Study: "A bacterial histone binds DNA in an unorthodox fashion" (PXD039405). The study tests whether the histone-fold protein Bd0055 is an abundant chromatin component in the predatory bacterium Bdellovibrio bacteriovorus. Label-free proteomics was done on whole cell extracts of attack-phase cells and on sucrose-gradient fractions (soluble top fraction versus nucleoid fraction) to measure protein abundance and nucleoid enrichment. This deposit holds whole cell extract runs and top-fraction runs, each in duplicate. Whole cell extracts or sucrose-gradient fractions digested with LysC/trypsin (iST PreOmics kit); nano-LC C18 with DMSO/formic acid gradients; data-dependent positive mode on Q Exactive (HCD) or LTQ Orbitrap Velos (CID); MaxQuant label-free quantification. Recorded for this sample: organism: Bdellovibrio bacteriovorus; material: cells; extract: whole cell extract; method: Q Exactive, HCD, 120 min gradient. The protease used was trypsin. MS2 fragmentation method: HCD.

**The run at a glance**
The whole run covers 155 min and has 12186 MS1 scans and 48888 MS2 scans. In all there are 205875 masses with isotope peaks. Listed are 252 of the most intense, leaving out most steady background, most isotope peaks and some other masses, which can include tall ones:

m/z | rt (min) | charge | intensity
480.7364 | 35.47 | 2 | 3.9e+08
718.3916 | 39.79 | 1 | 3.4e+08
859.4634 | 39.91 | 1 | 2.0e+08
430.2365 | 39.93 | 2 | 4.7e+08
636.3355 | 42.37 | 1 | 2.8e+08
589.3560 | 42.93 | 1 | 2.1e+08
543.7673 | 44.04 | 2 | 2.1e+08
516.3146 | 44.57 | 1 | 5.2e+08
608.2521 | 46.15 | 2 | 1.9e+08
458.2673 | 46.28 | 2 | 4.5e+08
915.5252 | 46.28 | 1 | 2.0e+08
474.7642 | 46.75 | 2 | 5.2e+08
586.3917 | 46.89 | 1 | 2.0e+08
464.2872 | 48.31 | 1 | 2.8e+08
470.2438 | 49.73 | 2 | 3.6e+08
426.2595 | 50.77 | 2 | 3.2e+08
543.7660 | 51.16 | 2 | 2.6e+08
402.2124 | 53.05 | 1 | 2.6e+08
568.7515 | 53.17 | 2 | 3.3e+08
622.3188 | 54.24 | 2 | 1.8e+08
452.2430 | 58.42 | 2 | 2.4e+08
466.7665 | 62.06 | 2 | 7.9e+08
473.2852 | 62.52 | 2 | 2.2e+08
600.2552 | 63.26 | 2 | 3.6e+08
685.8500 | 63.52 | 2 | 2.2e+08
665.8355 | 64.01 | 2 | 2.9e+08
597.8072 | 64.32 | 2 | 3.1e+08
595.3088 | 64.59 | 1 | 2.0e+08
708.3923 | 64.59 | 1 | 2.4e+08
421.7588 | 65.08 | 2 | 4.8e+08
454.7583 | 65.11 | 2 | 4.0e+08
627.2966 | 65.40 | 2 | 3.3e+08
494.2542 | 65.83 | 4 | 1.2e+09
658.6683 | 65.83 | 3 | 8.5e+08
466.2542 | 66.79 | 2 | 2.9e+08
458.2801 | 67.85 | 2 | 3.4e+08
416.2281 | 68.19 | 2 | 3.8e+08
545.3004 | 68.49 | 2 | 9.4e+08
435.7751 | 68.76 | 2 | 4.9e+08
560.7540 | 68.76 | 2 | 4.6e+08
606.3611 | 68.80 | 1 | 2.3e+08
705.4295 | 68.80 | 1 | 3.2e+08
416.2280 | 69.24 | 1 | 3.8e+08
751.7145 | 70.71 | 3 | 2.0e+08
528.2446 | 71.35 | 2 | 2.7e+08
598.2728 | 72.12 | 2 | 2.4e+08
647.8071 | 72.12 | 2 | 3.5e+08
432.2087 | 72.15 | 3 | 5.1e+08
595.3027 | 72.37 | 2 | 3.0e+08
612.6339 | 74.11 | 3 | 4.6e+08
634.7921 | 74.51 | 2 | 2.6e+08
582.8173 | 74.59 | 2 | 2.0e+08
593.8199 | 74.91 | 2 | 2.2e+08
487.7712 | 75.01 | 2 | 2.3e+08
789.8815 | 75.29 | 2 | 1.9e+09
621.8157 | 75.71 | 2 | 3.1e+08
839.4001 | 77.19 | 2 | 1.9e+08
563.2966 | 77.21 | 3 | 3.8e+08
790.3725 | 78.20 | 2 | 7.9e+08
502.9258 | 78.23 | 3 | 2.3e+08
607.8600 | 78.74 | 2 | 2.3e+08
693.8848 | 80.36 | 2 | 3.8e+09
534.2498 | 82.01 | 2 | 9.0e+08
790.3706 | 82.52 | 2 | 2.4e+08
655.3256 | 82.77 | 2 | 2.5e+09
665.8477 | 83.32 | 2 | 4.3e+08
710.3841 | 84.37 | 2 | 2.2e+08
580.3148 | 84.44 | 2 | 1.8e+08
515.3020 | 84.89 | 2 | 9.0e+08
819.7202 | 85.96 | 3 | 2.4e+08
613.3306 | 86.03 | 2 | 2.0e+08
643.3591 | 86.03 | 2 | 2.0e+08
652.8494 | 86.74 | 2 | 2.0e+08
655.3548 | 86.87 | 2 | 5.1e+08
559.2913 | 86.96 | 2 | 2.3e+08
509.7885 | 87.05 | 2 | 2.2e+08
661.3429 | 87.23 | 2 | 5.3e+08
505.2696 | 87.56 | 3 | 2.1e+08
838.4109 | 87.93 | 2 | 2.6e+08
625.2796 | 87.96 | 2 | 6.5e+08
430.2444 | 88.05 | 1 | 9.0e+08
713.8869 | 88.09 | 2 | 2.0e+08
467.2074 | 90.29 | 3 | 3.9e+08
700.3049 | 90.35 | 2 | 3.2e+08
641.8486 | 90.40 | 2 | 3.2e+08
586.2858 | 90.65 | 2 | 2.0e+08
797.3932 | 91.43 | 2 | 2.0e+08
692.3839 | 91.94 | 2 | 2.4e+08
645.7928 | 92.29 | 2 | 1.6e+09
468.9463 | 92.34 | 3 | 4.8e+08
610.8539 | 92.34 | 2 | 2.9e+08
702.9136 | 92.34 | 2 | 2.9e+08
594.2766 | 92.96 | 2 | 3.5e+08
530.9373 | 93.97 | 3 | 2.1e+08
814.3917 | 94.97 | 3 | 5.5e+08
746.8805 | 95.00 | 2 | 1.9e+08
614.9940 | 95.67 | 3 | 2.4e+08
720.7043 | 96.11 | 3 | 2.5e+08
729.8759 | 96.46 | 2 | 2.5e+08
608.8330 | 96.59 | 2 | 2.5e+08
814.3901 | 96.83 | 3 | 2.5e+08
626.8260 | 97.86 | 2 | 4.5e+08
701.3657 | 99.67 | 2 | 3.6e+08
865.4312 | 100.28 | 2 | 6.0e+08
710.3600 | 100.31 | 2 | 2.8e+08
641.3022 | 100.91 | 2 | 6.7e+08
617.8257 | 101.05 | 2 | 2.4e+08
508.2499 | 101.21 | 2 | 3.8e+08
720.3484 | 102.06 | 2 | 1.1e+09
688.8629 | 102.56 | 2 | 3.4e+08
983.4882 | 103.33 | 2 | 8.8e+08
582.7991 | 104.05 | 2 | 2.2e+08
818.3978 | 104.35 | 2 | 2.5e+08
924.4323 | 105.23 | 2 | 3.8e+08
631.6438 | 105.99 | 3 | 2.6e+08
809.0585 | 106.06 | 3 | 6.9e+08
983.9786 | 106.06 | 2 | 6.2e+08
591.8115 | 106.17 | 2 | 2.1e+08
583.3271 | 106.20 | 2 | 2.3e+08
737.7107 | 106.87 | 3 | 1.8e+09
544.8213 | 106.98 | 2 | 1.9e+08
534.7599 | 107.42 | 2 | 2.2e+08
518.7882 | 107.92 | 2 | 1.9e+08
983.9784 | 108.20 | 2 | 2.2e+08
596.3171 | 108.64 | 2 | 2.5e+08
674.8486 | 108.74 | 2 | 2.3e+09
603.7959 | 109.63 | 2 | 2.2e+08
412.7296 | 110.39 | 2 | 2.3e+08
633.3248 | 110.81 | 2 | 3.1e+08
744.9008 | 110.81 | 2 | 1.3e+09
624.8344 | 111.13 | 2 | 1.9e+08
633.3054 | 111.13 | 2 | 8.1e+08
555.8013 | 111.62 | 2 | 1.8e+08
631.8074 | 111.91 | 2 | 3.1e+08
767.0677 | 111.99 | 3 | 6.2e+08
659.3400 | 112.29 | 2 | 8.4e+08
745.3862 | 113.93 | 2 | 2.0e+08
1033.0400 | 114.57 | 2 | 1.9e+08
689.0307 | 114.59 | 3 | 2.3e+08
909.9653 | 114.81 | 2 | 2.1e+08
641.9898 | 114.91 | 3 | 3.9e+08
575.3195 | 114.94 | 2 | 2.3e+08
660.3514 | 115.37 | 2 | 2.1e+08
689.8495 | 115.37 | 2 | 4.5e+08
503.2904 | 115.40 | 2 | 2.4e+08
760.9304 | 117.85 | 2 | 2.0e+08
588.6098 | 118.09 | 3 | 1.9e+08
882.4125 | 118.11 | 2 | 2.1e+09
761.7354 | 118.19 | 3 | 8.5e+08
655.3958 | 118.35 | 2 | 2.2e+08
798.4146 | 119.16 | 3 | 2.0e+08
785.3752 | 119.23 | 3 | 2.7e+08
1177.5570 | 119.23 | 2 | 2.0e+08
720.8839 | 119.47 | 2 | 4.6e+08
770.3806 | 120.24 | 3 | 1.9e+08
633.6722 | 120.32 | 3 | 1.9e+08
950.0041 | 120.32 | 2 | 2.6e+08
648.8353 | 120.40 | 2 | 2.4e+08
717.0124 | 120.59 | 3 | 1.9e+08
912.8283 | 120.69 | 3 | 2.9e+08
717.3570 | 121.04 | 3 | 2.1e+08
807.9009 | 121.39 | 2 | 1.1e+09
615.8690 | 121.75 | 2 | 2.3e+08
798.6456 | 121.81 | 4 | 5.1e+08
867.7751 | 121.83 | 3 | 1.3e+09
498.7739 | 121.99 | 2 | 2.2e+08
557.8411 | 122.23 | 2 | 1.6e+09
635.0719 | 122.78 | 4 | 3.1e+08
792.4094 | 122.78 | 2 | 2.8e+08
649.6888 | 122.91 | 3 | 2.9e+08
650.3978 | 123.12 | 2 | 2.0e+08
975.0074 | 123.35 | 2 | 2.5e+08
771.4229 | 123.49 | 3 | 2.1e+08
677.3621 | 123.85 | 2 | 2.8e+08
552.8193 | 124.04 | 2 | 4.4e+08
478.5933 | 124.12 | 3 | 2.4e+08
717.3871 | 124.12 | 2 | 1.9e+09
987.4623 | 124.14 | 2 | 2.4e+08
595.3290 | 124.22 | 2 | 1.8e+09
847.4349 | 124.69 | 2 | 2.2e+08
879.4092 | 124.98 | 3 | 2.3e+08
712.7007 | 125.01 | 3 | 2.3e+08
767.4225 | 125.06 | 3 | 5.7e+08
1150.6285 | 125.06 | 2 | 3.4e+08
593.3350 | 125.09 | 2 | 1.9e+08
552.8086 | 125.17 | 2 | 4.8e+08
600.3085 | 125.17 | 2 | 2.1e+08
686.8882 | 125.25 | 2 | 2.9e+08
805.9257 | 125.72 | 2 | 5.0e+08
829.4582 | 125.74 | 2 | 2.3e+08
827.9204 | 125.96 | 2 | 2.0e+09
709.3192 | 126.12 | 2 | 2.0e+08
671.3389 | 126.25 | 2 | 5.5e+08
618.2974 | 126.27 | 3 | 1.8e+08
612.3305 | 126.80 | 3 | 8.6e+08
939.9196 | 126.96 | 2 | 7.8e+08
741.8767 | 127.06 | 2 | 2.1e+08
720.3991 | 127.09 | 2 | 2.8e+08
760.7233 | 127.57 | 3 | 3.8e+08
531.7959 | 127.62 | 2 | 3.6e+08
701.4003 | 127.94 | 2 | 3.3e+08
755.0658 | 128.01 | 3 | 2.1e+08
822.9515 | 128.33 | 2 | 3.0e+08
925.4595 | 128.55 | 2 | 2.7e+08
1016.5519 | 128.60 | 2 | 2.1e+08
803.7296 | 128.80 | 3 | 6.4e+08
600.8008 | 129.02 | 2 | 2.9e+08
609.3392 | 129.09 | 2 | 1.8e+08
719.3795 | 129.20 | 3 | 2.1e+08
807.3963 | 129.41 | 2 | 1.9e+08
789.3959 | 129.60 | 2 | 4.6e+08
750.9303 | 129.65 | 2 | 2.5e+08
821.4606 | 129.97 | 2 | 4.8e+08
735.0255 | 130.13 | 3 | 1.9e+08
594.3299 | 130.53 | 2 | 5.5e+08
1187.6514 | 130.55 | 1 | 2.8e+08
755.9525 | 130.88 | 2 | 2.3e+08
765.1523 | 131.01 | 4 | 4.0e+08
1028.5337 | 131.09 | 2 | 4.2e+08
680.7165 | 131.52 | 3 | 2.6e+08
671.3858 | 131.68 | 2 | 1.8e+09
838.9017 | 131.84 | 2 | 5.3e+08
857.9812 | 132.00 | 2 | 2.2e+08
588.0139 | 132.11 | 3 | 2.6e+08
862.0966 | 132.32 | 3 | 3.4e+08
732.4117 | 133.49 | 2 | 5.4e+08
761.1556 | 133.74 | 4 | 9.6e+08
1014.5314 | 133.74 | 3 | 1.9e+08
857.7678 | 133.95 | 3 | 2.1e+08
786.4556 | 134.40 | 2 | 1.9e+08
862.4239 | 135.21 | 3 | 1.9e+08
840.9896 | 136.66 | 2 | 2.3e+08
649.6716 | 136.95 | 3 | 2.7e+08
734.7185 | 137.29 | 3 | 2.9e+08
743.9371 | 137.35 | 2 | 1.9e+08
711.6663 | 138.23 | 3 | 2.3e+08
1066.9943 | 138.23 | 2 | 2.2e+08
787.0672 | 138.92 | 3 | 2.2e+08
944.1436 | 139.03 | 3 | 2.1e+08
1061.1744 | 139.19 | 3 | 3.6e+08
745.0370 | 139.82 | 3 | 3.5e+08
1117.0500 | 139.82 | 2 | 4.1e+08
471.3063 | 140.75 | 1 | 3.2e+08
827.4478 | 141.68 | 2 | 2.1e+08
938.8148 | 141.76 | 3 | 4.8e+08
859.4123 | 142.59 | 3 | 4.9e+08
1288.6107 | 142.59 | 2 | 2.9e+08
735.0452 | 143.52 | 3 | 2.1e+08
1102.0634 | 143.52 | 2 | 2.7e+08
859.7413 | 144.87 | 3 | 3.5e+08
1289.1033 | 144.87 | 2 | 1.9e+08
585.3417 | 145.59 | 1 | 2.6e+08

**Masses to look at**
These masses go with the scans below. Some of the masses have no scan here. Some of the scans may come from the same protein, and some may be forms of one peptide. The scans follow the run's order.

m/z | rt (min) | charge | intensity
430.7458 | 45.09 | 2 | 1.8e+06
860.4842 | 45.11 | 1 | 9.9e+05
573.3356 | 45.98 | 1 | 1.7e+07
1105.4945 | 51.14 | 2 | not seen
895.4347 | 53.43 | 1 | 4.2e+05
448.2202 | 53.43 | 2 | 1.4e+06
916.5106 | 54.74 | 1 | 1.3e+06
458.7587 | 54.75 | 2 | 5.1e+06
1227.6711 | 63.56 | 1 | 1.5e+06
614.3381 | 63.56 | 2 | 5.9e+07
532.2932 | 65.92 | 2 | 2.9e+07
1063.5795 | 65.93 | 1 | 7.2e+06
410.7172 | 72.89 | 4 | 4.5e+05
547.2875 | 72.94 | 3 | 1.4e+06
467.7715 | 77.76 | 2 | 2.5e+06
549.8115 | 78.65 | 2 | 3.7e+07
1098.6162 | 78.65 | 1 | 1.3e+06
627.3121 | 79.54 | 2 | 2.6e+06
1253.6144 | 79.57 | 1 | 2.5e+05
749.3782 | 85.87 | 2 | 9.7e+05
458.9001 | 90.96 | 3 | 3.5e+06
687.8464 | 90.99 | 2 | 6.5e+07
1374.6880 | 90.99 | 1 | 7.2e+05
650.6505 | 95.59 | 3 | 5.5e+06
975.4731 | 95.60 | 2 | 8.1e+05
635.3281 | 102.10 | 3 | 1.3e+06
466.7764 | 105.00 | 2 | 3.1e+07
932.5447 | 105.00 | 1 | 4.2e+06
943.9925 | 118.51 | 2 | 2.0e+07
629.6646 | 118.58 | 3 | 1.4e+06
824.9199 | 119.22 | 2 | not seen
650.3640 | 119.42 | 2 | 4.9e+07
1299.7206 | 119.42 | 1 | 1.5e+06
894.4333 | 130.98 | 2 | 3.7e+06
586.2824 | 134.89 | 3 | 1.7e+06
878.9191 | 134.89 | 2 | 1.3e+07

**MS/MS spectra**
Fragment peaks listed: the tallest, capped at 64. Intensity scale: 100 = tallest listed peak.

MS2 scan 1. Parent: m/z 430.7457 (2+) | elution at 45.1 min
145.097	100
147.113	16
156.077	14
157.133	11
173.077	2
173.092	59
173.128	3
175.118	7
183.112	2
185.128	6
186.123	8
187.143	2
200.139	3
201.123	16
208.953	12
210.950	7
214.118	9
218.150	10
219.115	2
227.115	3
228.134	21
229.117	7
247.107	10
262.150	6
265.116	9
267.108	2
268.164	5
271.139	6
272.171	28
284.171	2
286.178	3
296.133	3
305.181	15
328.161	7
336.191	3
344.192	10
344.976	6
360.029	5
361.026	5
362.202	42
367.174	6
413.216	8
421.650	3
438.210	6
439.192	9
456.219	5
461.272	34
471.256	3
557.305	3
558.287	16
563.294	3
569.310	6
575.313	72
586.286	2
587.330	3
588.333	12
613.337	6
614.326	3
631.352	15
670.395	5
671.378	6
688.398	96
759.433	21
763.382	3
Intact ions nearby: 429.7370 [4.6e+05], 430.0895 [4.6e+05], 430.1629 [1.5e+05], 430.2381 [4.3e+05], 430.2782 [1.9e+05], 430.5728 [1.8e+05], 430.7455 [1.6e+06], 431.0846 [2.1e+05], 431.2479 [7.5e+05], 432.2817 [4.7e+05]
Peak annotations:
147.113 y1
218.150 y2
305.181 y3
362.202 y4
461.272 y5
575.313 y6
688.398 y7
759.433 y8
173.092 b2
286.178 b3
200.139 y2-H2O
201.123 y2-NH3
344.192 y4-H2O
557.305 y6-H2O
558.287 y6-NH3
671.378 y7-NH3
336.191 y7-NH3++
268.164 b3-H2O
145.097 a2
157.133 internal-AL-CO
185.128 internal-AL
186.123 internal-NV-CO
214.118 internal-NV
228.134 internal-LN
271.139 internal-NVG
Assignment: TALNVGSAK, near certain
Protein: 3-dehydroquinate synthetase (aroB, Q6MHP3)

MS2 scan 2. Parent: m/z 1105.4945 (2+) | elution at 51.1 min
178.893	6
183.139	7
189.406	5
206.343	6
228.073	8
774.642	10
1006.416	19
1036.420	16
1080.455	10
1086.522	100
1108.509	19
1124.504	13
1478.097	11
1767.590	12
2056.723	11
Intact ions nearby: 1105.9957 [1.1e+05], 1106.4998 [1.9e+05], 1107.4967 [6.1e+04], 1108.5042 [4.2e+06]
Peak annotations: nothing assigned
Assignment: unassigned

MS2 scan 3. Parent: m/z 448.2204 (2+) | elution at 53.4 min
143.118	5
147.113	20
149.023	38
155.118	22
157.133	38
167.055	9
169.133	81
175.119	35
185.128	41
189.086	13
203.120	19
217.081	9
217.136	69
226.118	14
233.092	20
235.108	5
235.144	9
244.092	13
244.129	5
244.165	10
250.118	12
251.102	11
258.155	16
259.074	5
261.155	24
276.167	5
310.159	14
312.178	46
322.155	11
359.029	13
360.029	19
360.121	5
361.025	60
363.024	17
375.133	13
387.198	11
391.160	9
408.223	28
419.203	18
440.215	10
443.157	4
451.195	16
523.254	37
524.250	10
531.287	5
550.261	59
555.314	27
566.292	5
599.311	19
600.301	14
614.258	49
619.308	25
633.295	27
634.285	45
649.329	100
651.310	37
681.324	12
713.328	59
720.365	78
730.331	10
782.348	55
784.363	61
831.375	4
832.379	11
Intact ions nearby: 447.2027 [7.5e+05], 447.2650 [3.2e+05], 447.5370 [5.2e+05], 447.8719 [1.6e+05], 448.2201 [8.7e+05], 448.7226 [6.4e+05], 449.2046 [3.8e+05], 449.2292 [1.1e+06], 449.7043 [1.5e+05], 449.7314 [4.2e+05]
Peak annotations:
147.113 y1
261.155 y2
408.223 y3
523.254 y4
651.310 y5
782.348 y6
244.129 y2-NH3
633.295 y5-H2O
634.285 y5-NH3
217.136 a2
375.133 internal-MQD
391.160 internal-QDF
Assignment: IMQDFNK, near certain
Protein: O-methyltransferase (Bd0381, Q6MQS9)

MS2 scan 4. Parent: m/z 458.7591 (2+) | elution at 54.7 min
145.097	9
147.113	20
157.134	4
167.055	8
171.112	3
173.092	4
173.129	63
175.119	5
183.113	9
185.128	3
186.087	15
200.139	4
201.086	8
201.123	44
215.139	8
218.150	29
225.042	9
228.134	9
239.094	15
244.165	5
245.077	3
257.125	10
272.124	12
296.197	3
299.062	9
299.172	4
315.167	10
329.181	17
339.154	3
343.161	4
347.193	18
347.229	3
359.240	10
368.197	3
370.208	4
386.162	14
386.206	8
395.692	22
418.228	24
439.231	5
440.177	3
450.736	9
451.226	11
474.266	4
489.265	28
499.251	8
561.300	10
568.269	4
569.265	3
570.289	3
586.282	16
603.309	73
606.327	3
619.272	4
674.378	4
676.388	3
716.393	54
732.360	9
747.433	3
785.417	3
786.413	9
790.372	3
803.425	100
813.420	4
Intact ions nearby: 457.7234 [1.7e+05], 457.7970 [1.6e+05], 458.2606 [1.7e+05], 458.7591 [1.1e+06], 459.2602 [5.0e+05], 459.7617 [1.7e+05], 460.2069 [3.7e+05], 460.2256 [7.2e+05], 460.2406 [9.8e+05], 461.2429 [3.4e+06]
Peak annotations:
147.113 y1
218.150 y2
347.193 y3
418.228 y4
489.265 y5
603.309 y6
716.393 y7
803.425 y8
201.123 b2
200.139 y2-H2O
329.181 y3-H2O
586.282 y6-NH3
785.417 y8-H2O
183.113 b2-H2O
296.197 b3-H2O
173.129 a2
173.092 internal-AE-CO
186.087 internal-NA
201.086 internal-AE
228.134 internal-IN
257.125 internal-NAA
272.124 internal-AAE
299.172 internal-INA
315.167 internal-SIN
343.161 internal-AAEA
370.208 internal-INAA
386.206 internal-SINA
Assignment: ISINAAEAK, near certain
Protein: O-methyltransferase (Bd0381, Q6MQS9)

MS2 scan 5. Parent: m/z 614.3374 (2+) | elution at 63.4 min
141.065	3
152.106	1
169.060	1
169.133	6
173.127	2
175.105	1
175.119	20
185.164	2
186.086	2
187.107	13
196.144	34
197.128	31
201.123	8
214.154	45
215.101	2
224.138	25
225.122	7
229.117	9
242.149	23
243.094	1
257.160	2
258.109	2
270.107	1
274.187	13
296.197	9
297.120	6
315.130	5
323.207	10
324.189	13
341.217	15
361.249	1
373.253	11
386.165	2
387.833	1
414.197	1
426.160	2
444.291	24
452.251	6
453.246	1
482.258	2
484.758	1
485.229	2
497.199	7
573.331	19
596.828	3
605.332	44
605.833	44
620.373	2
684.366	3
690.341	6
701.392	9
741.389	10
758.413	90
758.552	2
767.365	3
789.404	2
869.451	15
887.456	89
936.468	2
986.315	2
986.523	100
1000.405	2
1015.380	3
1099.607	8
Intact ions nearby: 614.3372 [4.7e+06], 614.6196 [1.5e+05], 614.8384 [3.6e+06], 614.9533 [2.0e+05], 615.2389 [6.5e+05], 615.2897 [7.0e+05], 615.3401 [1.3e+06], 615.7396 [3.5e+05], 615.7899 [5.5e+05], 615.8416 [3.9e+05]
Peak annotations:
175.119 y1
274.187 y2
373.253 y3
444.291 y4
573.331 y5
701.392 y6
758.413 y7
887.456 y8
986.523 y9
1099.607 y10
242.149 b2
341.217 b3
257.160 y2-NH3
684.366 y6-NH3
741.389 y7-NH3
869.451 y8-H2O
484.758 y9-H2O++
224.138 b2-H2O
225.122 b2-NH3
323.207 b3-H2O
324.189 b3-NH3
452.251 b4-H2O
936.468 b9-H2O
214.154 a2
605.332 prec-H2O++
186.086 internal-GQ
201.123 internal-VE-CO
229.117 internal-VE
258.109 internal-QE
297.120 internal-EGQ-H2O
315.130 internal-EGQ
386.165 internal-GQEA
414.197 internal-VEGQ
605.833 prec-H2O++ M+1
Assignment: QLVEGQEAVVR, near certain
Protein: Probable DNA-binding stress protein (Bd1236, Q6MNL2)

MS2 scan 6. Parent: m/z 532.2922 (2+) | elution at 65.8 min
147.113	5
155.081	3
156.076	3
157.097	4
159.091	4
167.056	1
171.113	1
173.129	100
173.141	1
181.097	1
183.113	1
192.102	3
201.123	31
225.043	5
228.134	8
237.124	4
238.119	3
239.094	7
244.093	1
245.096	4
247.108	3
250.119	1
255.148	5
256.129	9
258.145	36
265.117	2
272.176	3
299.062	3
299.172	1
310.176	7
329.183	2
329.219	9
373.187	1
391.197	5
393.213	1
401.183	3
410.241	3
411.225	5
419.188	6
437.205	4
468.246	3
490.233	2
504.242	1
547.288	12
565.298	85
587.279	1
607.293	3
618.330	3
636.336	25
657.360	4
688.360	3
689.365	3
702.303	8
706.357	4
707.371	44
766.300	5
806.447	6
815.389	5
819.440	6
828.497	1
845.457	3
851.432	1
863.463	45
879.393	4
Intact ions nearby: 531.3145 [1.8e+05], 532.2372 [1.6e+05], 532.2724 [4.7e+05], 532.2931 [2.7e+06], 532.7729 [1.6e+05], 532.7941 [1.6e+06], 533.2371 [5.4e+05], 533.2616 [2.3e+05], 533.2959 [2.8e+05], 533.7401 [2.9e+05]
Peak annotations:
147.113 y1
310.176 y2
411.225 y3
468.246 y4
565.298 y5
636.336 y6
707.371 y7
806.447 y8
863.463 y9
201.123 b2
258.145 b3
393.213 y3-H2O
547.288 y5-H2O
618.330 y6-H2O
689.365 y7-H2O
845.457 y9-H2O
183.113 b2-H2O
410.241 b5-H2O
173.129 a2
155.081 internal-PG
157.097 internal-GV
171.113 internal-LG
228.134 internal-GVA
237.124 internal-TY-CO
238.119 internal-PGT-H2O
247.108 internal-TY-H2O
256.129 internal-PGT
265.117 internal-TY
299.172 internal-GVAA
Assignment: SLGVAAPGTYK, near certain
Protein: Probable DNA-binding stress protein (Bd1236, Q6MNL2)

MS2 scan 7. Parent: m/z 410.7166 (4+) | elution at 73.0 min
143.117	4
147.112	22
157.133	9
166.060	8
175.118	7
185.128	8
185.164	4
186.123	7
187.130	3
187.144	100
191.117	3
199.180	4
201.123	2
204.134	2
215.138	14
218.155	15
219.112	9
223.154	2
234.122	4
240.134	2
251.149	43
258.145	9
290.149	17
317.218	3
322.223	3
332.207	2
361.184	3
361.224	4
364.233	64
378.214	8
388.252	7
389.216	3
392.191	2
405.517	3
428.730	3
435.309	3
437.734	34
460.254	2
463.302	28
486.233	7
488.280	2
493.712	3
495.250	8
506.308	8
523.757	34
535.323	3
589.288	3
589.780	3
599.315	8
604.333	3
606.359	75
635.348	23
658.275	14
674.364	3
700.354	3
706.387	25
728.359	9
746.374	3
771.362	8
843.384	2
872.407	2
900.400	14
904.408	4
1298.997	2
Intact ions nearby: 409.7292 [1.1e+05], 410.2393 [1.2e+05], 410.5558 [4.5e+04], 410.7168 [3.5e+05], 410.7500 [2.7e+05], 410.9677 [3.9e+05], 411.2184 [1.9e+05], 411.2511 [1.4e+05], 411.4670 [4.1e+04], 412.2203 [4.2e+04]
Peak annotations:
147.112 y1
437.734 y7++
495.250 y8++
523.757 y9++
251.149 b2
364.233 b3
463.302 b4
258.145 y2-H2O
428.730 y7-H2O++
223.154 a2
435.309 a4
486.233 internal-AREE
Assignment: IHLVMGDAREELEK, near certain
Protein: O-methyltransferase (Bd0381, Q6MQS9)
Probably mixed in: TIAFAVAK [z=2] - b2 215.138, y3 317.218, y4 388.252, y5 535.323, y6 606.359

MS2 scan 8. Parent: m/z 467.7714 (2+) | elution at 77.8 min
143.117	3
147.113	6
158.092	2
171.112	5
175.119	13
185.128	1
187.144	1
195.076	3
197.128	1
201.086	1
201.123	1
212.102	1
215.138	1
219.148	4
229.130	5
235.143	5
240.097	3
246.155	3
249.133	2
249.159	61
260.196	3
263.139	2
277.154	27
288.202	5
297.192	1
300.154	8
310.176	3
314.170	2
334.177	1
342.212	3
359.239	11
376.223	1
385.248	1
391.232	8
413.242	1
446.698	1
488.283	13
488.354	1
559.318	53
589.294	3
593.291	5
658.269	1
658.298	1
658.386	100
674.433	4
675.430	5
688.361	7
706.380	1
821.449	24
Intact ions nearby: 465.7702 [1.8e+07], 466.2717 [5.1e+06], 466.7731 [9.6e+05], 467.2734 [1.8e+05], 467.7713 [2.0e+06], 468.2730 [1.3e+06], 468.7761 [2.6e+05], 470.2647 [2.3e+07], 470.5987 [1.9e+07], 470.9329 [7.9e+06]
Peak annotations:
175.119 y1
246.155 y2
359.239 y3
488.283 y4
559.318 y5
658.386 y6
821.449 y7
277.154 b2
376.223 b3
158.092 y1-NH3
229.130 y2-NH3
342.212 y3-NH3
249.159 a2
143.117 internal-VA-CO
171.112 internal-VA
185.128 internal-IA
201.086 internal-AE
235.143 internal-YV-CO
263.139 internal-YV
300.154 internal-VAE
314.170 internal-AEI
334.177 internal-YVA
413.242 internal-VAEI
Assignment: LYVAEIAR, near certain
Protein: L-sorbosone dehydrogenase (sndH, Q6MP75)

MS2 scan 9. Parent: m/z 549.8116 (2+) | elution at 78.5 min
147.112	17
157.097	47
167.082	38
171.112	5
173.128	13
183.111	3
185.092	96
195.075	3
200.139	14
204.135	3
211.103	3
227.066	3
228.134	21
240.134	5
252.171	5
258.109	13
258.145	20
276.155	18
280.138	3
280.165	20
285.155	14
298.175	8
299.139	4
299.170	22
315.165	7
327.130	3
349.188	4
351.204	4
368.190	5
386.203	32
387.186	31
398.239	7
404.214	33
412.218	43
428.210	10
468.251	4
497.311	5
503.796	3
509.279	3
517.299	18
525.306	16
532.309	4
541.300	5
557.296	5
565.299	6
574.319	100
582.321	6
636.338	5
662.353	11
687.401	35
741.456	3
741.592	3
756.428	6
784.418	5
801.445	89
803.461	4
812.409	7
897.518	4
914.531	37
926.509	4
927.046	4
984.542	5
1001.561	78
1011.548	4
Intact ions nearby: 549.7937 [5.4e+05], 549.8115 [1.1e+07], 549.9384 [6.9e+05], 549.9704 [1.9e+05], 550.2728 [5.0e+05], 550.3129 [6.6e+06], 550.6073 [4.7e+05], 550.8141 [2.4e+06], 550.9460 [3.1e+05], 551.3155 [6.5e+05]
Peak annotations:
147.112 y1
276.155 y2
404.214 y3
517.299 y4
574.319 y5
687.401 y6
801.445 y7
914.531 y8
1001.561 y9
185.092 b2
298.175 b3
412.218 b4
525.306 b5
582.321 b6
258.145 y2-H2O
386.203 y3-H2O
387.186 y3-NH3
557.296 y5-NH3
784.418 y7-NH3
984.542 y9-NH3
167.082 b2-H2O
280.165 b3-H2O
565.299 b6-NH3
157.097 a2
497.311 a5
541.300 prec-NH3++
171.112 internal-IG
200.139 internal-IN-CO
228.134 internal-IN
258.109 internal-QE
285.155 internal-NIG
299.170 internal-GIQ
315.165 internal-SIN
398.239 internal-INIG
428.210 internal-GIQE
Assignment: PSINIGIQEK, near certain
Protein: Probable DNA-binding stress protein (Bd1236, Q6MNL2)

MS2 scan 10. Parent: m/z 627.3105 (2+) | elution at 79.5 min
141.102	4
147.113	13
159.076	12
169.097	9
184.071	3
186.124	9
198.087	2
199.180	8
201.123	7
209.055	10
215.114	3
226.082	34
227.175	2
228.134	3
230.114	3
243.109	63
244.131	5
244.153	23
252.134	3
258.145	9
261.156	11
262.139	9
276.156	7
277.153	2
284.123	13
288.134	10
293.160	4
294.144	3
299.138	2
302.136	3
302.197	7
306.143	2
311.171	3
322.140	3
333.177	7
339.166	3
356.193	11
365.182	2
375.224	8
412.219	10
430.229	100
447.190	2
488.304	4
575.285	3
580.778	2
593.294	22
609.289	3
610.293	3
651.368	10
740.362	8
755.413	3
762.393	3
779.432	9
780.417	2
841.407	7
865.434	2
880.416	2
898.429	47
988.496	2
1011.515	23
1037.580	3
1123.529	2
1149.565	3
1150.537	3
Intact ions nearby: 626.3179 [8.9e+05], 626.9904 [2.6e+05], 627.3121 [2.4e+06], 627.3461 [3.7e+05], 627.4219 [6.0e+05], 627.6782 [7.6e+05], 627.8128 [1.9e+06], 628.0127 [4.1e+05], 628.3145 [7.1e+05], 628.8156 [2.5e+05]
Peak annotations:
147.113 y1
262.139 y2
333.177 y3
430.229 y4
593.294 y5
740.362 y6
841.407 y7
898.429 y8
1011.515 y9
243.109 b2
356.193 b3
244.131 y2-H2O
412.219 y4-H2O
575.285 y5-H2O
880.416 y8-H2O
226.082 b2-NH3
339.166 b3-NH3
215.114 a2
141.102 internal-PA-CO
159.076 internal-GT
169.097 internal-PA
284.123 internal-PAD
288.134 internal-GTF-H2O
306.143 internal-GTF
447.190 internal-YPAD
Assignment: NQIGTFYPADK, near certain
Protein: 3-dehydroquinate synthetase (aroB, Q6MHP3)

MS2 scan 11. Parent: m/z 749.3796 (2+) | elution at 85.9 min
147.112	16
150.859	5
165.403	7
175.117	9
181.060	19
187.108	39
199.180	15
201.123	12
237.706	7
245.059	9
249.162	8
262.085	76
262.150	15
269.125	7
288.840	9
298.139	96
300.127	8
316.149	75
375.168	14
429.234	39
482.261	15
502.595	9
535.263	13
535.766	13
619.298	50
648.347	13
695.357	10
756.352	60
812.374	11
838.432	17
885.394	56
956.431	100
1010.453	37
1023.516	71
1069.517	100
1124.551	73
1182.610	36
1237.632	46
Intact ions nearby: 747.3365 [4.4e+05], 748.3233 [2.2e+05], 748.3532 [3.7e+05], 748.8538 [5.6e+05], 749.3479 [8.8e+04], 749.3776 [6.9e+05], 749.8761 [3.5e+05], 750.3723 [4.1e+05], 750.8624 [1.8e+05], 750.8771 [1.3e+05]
Peak annotations:
175.117 y1
619.298 y5
756.352 y6
885.394 y7
956.431 y8
1069.517 y9
535.263 y9++
1182.610 y10
648.347 y11++
316.149 b3
429.234 b4
1023.516 b10
298.139 b3-H2O
201.123 internal-SI
535.766 y9++ M+1
Assignment: DSIILAEHGSWNR, near certain
Protein: L-sorbosone dehydrogenase (sndH, Q6MP75)

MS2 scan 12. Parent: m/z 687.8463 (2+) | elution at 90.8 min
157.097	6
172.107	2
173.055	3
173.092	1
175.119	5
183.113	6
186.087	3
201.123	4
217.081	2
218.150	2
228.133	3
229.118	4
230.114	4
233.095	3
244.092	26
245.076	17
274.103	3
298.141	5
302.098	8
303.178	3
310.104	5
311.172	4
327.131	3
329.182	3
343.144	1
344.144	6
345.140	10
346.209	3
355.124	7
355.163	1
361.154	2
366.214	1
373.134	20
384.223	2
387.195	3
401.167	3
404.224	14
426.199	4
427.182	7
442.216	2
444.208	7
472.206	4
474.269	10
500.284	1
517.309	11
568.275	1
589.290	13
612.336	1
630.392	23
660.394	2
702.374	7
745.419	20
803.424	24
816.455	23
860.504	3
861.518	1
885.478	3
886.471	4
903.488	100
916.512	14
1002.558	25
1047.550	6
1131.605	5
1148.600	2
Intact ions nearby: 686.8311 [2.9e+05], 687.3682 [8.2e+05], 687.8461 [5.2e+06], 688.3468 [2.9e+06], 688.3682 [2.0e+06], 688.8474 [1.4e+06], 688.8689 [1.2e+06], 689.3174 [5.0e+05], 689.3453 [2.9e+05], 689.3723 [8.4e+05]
Peak annotations:
175.119 y1
303.178 y2
404.224 y3
517.309 y4
630.392 y5
745.419 y6
816.455 y7
903.488 y8
1002.558 y9
1131.605 y10
244.092 b3
373.134 b4
472.206 b5
387.195 y3-NH3
500.284 y4-NH3
885.478 y8-H2O
355.124 b4-H2O
345.140 a4
444.208 a5
173.055 internal-GD
201.123 internal-EV-CO
217.081 internal-DE-CO
229.118 internal-EV
230.114 internal-TQ
245.076 internal-DE
274.103 internal-SAD
302.098 internal-GDE
344.144 internal-DEV
401.167 internal-GDEV
Assignment: AGDEVSADLLTQR, near certain
Protein: Probable DNA-binding stress protein (Bd1236, Q6MNL2)

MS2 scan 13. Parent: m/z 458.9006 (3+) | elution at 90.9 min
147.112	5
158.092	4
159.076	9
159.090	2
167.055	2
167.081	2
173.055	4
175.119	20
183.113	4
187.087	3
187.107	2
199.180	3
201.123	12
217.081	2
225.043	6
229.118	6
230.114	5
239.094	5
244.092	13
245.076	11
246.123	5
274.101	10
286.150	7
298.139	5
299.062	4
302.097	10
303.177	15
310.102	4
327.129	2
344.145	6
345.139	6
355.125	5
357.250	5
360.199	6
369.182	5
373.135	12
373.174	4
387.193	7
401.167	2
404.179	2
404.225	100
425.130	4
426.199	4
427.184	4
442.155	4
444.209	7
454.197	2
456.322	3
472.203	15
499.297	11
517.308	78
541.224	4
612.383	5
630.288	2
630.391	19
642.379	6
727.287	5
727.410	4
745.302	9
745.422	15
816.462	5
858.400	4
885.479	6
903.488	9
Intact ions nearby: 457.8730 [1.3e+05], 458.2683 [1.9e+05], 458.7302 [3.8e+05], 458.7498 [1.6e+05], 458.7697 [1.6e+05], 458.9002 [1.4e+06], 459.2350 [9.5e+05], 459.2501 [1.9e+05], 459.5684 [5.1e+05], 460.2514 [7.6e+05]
Same neutral mass as scan 12, at another charge and at about the same time. Shared peaks include scan 12's y1, y2, y3, y4, y5, y6, y7 and y8.
Peak annotations:
175.119 y1
303.177 y2
404.225 y3
517.308 y4
630.391 y5
745.422 y6
816.462 y7
903.488 y8
244.092 b3
373.135 b4
472.203 b5
745.302 b8
158.092 y1-NH3
286.150 y2-NH3
499.297 y4-H2O
612.383 y5-H2O
727.410 y6-H2O
885.479 y8-H2O
355.125 b4-H2O
454.197 b5-H2O
541.224 b6-H2O
727.287 b8-H2O
345.139 a4
444.209 a5
159.076 internal-SA
173.055 internal-GD
187.107 internal-VS
201.123 internal-EV-CO
217.081 internal-DE-CO
229.118 internal-EV
230.114 internal-TQ
245.076 internal-DE
274.101 internal-SAD
302.097 internal-GDE
344.145 internal-DEV
373.174 internal-VSAD
401.167 internal-GDEV
Assignment: AGDEVSADLLTQR, near certain
Protein: Probable DNA-binding stress protein (Bd1236, Q6MNL2)

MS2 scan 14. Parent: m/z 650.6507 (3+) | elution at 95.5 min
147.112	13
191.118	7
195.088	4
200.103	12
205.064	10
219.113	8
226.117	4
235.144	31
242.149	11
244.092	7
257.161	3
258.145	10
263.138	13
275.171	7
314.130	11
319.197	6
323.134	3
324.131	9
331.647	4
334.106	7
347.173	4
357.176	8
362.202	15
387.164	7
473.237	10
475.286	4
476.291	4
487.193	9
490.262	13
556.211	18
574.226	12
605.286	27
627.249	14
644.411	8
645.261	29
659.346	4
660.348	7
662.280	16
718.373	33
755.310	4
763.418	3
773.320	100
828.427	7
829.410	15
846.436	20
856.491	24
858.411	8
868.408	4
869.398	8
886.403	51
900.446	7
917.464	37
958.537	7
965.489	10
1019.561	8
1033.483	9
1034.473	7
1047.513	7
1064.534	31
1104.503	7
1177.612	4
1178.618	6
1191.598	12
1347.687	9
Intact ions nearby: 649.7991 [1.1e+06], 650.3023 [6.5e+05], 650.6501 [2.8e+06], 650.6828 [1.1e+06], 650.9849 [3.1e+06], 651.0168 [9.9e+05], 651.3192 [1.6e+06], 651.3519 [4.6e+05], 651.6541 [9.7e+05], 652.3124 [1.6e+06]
Peak annotations:
147.112 y1
275.171 y2
362.202 y3
490.262 y4
605.286 y5
718.373 y6
846.436 y7
917.464 y8
1064.534 y9
1177.612 y10
195.088 b2
324.131 b3
487.193 b4
574.226 b5
645.261 b6
323.134 b6++
773.320 b7
387.164 b7++
886.403 b8
1033.483 b9
1104.503 b10
257.161 y2-H2O
258.145 y2-NH3
473.237 y4-NH3
828.427 y7-H2O
829.410 y7-NH3
900.446 y8-NH3
1047.513 y9-NH3
556.211 b5-H2O
627.249 b6-H2O
314.130 b6-H2O++
755.310 b7-H2O
858.411 a8
191.118 internal-FA-CO
200.103 internal-AQ
219.113 internal-FA
242.149 internal-QI
244.092 internal-DQ
347.173 internal-FAQ
357.176 internal-QLD
Assignment: HGEYSAQIFAQLDQSQK, near certain
Protein: O-methyltransferase (Bd0381, Q6MQS9)

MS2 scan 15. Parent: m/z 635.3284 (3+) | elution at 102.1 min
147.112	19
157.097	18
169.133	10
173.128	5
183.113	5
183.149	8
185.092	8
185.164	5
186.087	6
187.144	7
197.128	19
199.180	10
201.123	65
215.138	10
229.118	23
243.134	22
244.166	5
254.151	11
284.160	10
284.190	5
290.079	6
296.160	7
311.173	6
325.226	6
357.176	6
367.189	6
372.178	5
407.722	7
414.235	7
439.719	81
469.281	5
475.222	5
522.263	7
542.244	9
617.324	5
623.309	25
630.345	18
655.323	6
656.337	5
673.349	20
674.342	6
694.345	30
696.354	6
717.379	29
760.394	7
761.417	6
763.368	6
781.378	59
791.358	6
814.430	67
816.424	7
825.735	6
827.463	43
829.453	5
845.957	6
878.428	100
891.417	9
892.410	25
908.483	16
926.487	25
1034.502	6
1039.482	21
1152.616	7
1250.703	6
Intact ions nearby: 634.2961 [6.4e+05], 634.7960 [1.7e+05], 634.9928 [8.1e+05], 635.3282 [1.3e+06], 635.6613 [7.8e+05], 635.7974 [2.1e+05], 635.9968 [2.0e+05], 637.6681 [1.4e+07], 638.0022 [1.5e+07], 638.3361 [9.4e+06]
Peak annotations:
147.112 y1
522.263 y4
623.309 y5
694.345 y6
781.378 y7
878.428 y8
439.719 y8++
215.138 b2
673.349 b6
926.487 b9
630.345 y6-CH4SO
717.379 y7-CH4SO
763.368 y7-H2O
814.430 y8-CH4SO
407.722 y8-CH4SO++
197.128 b2-H2O
284.160 b3-H2O
655.323 b6-H2O
908.483 b9-H2O
187.144 a2
157.097 internal-VG
173.128 internal-SI-CO
183.113 internal-SI-H2O
185.092 internal-PS
201.123 internal-SI
243.134 internal-IE
254.151 internal-PVG
357.176 internal-PSAT
372.178 internal-IEE
Assignment: LTSIEEPVGVPSATDM[+15.9949]IK as its M+1 isotope, near certain
Protein: Probable DNA-binding stress protein (Bd1236, Q6MNL2)

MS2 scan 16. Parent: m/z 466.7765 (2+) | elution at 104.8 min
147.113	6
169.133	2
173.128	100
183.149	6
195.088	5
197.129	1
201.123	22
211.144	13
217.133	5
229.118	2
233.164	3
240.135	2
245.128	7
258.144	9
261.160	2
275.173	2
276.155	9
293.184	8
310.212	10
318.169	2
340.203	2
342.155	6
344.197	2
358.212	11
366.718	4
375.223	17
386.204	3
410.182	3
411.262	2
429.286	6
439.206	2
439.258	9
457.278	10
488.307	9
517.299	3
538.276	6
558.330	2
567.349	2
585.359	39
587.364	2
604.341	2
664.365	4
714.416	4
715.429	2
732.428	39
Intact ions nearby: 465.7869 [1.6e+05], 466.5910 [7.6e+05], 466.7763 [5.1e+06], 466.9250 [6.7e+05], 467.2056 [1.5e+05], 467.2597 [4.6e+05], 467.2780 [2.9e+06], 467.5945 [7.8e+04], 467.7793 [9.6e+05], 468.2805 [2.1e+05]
Peak annotations:
147.113 y1
276.155 y2
375.223 y3
488.307 y4
585.359 y5
293.184 y5++
732.428 y6
366.718 y6++
201.123 b2
558.330 b5
258.144 y2-H2O
567.349 y5-H2O
714.416 y6-H2O
173.128 a2
183.149 internal-PL-CO
211.144 internal-PL
217.133 internal-FP-CO
229.118 internal-VE
233.164 internal-IF-CO
245.128 internal-FP
261.160 internal-IF
310.212 internal-PLV
358.212 internal-IFP
439.258 internal-PLVE
457.278 internal-FPLV
Assignment: SIFPLVEK, near certain
Protein: Probable DNA-binding stress protein (Bd1236, Q6MNL2)
Probably mixed in: GHFPVPVFLEQK [z=3] - b2 195.088, y2 275.173, b3 342.155, b4 439.206, y4 517.299, b5 538.276, y5 664.365

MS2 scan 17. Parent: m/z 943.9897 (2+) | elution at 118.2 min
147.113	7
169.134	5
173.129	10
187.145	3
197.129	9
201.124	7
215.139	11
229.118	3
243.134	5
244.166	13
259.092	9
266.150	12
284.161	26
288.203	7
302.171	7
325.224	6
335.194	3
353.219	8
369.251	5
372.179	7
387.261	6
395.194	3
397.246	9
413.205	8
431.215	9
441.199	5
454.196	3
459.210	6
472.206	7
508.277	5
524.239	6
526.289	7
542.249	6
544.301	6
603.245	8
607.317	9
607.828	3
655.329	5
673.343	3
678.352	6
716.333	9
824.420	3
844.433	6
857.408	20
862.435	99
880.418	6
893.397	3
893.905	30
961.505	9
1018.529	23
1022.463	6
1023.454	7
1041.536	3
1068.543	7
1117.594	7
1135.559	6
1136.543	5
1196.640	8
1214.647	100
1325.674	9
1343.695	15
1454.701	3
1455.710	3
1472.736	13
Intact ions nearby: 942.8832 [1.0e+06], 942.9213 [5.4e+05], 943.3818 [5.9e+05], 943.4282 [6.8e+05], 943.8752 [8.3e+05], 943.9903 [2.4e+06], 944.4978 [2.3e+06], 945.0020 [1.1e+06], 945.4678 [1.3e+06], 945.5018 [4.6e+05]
Peak annotations:
147.113 y1
607.317 y5
678.352 y6
862.435 y8
961.505 y9
1018.529 y10
1117.594 y11
1214.647 y12
607.828 y12++
1343.695 y13
1472.736 y14
215.139 b2
302.171 b3
544.301 b5
673.343 b6
844.433 y8-H2O
1196.640 y12-H2O
1325.674 y13-H2O
1455.710 y14-NH3
197.129 b2-H2O
284.161 b3-H2O
397.246 b4-H2O
526.289 b5-H2O
655.329 b6-H2O
187.145 a2
173.129 internal-SI-CO
201.124 internal-SI
243.134 internal-IE
259.092 internal-EE
353.219 internal-PVGV
372.179 internal-IEE
431.215 internal-TSIE
459.210 internal-SIEE
472.206 internal-PSATD
603.245 internal-PSATDM
Assignment: LTSIEEPVGVPSATDMIK, near certain
Protein: Probable DNA-binding stress protein (Bd1236, Q6MNL2)

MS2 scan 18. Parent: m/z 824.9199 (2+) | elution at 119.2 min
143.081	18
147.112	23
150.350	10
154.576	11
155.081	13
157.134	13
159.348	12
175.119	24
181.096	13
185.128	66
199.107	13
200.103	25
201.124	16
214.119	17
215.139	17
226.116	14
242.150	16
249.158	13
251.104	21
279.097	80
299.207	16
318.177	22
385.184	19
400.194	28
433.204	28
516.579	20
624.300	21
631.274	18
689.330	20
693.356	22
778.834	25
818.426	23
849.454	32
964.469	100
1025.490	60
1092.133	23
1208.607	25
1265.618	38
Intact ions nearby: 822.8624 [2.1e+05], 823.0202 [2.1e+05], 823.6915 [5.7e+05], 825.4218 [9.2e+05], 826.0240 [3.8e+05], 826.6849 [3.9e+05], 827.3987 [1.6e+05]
Peak annotations:
147.112 y1
318.177 y3
433.204 y4
693.356 y6
849.454 y8
964.469 y9
1208.607 y11
1265.618 y12
185.128 b2
624.300 y12-H2O++
157.134 a2
143.081 internal-AA
155.081 internal-GP
200.103 internal-AQ
Assignment: IAAQGPFDGVFIDGNK, near certain
Protein: O-methyltransferase (Bd0381, Q6MQS9)

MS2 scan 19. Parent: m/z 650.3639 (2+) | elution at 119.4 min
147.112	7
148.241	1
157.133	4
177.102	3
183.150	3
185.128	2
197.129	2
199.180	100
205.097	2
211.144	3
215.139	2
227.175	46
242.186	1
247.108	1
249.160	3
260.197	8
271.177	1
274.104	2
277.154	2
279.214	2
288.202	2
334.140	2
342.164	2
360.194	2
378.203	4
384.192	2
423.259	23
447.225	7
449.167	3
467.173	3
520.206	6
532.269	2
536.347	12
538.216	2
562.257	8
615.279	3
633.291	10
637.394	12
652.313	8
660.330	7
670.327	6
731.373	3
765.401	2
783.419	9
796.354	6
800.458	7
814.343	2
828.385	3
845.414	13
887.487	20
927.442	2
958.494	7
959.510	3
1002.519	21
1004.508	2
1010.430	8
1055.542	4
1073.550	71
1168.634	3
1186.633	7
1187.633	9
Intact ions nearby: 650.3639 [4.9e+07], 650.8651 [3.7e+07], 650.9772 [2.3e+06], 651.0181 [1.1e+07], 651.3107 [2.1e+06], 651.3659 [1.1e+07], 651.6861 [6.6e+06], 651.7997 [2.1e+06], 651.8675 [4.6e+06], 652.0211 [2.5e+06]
Peak annotations:
147.112 y1
260.197 y2
423.259 y3
536.347 y4
637.394 y5
800.458 y6
887.487 y7
1002.519 y8
1073.550 y9
1186.633 y10
227.175 b2
242.186 y2-H2O
783.419 y6-NH3
1055.542 y9-H2O
1168.634 y10-H2O
199.180 a2
157.133 internal-LA-CO
185.128 internal-LA
197.129 internal-TL-H2O
215.139 internal-TL
249.160 internal-LY-CO
274.104 internal-ADS
277.154 internal-LY
360.194 internal-YTL-H2O
378.203 internal-YTL
1187.633 y10 M+1
Assignment: LLADSYTLYLK, near certain
Protein: Probable DNA-binding stress protein (Bd1236, Q6MNL2)
Probably mixed in: FGHQSLIPLLNAQDELR [z=3] - b2 205.097, y2 288.202, y4 532.269, y5 660.330, b6 670.327, y6 731.373, y7 845.414, y8 958.494

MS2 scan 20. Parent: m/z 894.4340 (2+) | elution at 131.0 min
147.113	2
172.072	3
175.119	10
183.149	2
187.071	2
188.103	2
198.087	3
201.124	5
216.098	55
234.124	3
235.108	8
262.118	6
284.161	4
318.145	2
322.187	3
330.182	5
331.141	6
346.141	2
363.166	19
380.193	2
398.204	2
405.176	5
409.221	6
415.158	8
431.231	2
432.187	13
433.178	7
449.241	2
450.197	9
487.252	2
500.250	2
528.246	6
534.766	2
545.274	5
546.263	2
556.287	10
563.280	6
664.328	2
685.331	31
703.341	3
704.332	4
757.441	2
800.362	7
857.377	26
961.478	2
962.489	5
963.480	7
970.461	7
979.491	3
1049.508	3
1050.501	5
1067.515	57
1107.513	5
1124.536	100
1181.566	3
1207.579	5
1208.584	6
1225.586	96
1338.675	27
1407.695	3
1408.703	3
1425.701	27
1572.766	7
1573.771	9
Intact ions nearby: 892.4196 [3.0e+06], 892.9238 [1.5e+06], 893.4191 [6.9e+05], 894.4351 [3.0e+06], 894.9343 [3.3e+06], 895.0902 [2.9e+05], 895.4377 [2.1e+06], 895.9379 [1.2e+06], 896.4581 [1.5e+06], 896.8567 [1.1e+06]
Peak annotations:
175.119 y1
322.187 y2
409.221 y3
556.287 y4
685.331 y5
800.362 y6
857.377 y7
970.461 y8
1067.515 y9
1124.536 y10
1225.586 y11
1338.675 y12
1425.701 y13
1572.766 y14
216.098 b2
363.166 b3
450.197 b4
563.280 b5
664.328 b6
1049.508 y9-H2O
1107.513 y10-NH3
1207.579 y11-H2O
1407.695 y13-H2O
198.087 b2-H2O
346.141 b3-NH3
432.187 b4-H2O
545.274 b5-H2O
703.341 b7-H2O
704.332 b7-NH3
188.103 a2
201.124 internal-SL
234.124 internal-NF-CO
235.108 internal-FS
262.118 internal-NF
449.241 internal-FSLT
1208.584 y11-H2O M+1
1408.703 y13-H2O M+1
1573.771 y14 M+1
Assignment: TNFSLTGPLGDEFSFR, near certain
Protein: Ferrienterobactin receptor (fepA, P05825, Escherichia coli)

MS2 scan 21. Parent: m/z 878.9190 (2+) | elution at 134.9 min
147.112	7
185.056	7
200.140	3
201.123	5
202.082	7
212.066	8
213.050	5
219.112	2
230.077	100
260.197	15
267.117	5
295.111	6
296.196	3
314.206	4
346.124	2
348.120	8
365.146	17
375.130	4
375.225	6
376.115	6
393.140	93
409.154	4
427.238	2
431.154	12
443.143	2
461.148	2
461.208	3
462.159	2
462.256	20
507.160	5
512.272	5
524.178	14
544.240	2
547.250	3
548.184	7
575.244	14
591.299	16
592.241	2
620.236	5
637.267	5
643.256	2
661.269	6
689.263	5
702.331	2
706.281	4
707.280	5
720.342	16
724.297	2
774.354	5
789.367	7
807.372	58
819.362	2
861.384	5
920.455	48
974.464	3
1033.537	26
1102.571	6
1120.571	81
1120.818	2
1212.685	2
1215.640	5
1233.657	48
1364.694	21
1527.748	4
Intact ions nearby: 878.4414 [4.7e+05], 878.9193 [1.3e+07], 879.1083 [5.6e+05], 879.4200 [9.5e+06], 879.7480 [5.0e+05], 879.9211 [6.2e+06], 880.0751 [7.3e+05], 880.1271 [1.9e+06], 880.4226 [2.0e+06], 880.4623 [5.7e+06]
Peak annotations:
147.112 y1
260.197 y2
375.225 y3
462.256 y4
591.299 y5
720.342 y6
807.372 y7
920.455 y8
1033.537 y9
1120.571 y10
1233.657 y11
1364.694 y12
1527.748 y13
230.077 b2
393.140 b3
524.178 b4
637.267 b5
724.297 b6
702.331 y6-H2O
789.367 y7-H2O
1102.571 y10-H2O
1215.640 y11-H2O
212.066 b2-H2O
213.050 b2-NH3
375.130 b3-H2O
376.115 b3-NH3
507.160 b4-NH3
620.236 b5-NH3
706.281 b6-H2O
819.362 b7-H2O
202.082 a2
365.146 a3
201.123 internal-LS
267.117 internal-YM-CO
295.111 internal-YM
296.196 internal-LSL-H2O
314.206 internal-LSL
346.124 internal-SEE
409.154 internal-NYM
461.148 internal-EESD
Assignment: DNYMLSLLSEESDLK, near certain
Protein: O-methyltransferase (Bd0381, Q6MQS9)

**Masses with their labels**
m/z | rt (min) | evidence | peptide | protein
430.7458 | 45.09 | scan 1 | TALNVGSAK | aroB
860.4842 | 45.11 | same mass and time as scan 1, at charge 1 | TALNVGSAK | aroB
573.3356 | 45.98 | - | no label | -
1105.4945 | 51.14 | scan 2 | no label | -
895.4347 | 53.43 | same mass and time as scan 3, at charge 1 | IMQDFNK | O-methyltransferase (Q6MQS9)
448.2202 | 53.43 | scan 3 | IMQDFNK | O-methyltransferase (Q6MQS9)
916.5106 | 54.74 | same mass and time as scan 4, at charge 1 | ISINAAEAK | O-methyltransferase (Q6MQS9)
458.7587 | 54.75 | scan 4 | ISINAAEAK | O-methyltransferase (Q6MQS9)
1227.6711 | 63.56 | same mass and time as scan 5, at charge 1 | QLVEGQEAVVR | Probable DNA-binding stress protein (Q6MNL2)
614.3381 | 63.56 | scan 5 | QLVEGQEAVVR | Probable DNA-binding stress protein (Q6MNL2)
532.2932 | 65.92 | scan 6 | SLGVAAPGTYK | Probable DNA-binding stress protein (Q6MNL2)
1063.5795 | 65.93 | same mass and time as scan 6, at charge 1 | SLGVAAPGTYK | Probable DNA-binding stress protein (Q6MNL2)
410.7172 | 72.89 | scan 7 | IHLVMGDAREELEK | O-methyltransferase (Q6MQS9)
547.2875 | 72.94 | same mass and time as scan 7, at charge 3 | IHLVMGDAREELEK | O-methyltransferase (Q6MQS9)
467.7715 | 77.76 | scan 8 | LYVAEIAR | sndH
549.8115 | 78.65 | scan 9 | PSINIGIQEK | Probable DNA-binding stress protein (Q6MNL2)
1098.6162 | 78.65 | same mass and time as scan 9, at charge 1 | PSINIGIQEK | Probable DNA-binding stress protein (Q6MNL2)
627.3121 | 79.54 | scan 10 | NQIGTFYPADK | aroB
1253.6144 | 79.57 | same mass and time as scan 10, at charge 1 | NQIGTFYPADK | aroB
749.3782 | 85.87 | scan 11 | DSIILAEHGSWNR | sndH
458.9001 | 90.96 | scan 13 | AGDEVSADLLTQR | Probable DNA-binding stress protein (Q6MNL2)
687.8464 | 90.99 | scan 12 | AGDEVSADLLTQR | Probable DNA-binding stress protein (Q6MNL2)
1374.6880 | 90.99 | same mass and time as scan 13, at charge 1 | AGDEVSADLLTQR | Probable DNA-binding stress protein (Q6MNL2)
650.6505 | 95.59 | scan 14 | HGEYSAQIFAQLDQSQK | O-methyltransferase (Q6MQS9)
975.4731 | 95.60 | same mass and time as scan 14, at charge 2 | HGEYSAQIFAQLDQSQK | O-methyltransferase (Q6MQS9)
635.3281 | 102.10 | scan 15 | LTSIEEPVGVPSATDM[+15.9949]IK as its M+1 isotope | Probable DNA-binding stress protein (Q6MNL2)
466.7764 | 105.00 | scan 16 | SIFPLVEK | Probable DNA-binding stress protein (Q6MNL2)
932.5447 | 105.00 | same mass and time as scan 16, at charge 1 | SIFPLVEK | Probable DNA-binding stress protein (Q6MNL2)
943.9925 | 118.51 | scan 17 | LTSIEEPVGVPSATDMIK | Probable DNA-binding stress protein (Q6MNL2)
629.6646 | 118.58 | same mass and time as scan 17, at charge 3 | LTSIEEPVGVPSATDMIK | Probable DNA-binding stress protein (Q6MNL2)
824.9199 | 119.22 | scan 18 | IAAQGPFDGVFIDGNK | O-methyltransferase (Q6MQS9)
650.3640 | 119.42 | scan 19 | LLADSYTLYLK | Probable DNA-binding stress protein (Q6MNL2)
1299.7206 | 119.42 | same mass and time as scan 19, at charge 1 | LLADSYTLYLK | Probable DNA-binding stress protein (Q6MNL2)
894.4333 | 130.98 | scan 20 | TNFSLTGPLGDEFSFR | fepA
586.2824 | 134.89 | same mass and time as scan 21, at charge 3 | DNYMLSLLSEESDLK | O-methyltransferase (Q6MQS9)
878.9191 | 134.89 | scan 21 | DNYMLSLLSEESDLK | O-methyltransferase (Q6MQS9)

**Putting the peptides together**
- Scans 1 and 10: 2 peptides of 3-dehydroquinate synthetase (aroB, Q6MHP3). These scans cover residues 127-146 of its 189 residues.
- Scans 3, 4, 7, 14, 18 and 21: 6 peptides of O-methyltransferase (Bd0381, Q6MQS9). These scans cover residues 15-29, 44-52, 99-115, 117-146 and 192-198 of its 223 residues.
- Scans 5, 6, 9, 12, 13, 15, 16, 17 and 19: 7 peptides of Probable DNA-binding stress protein (Bd1236, Q6MNL2). These scans cover residues 13-22, 34-44, 84-94, 99-127 and 131-151 of its 167 residues.
- Scans 8 and 11: 2 peptides of L-sorbosone dehydrogenase (sndH, Q6MP75). These scans cover residues 93-100 and 278-290 of its 357 residues.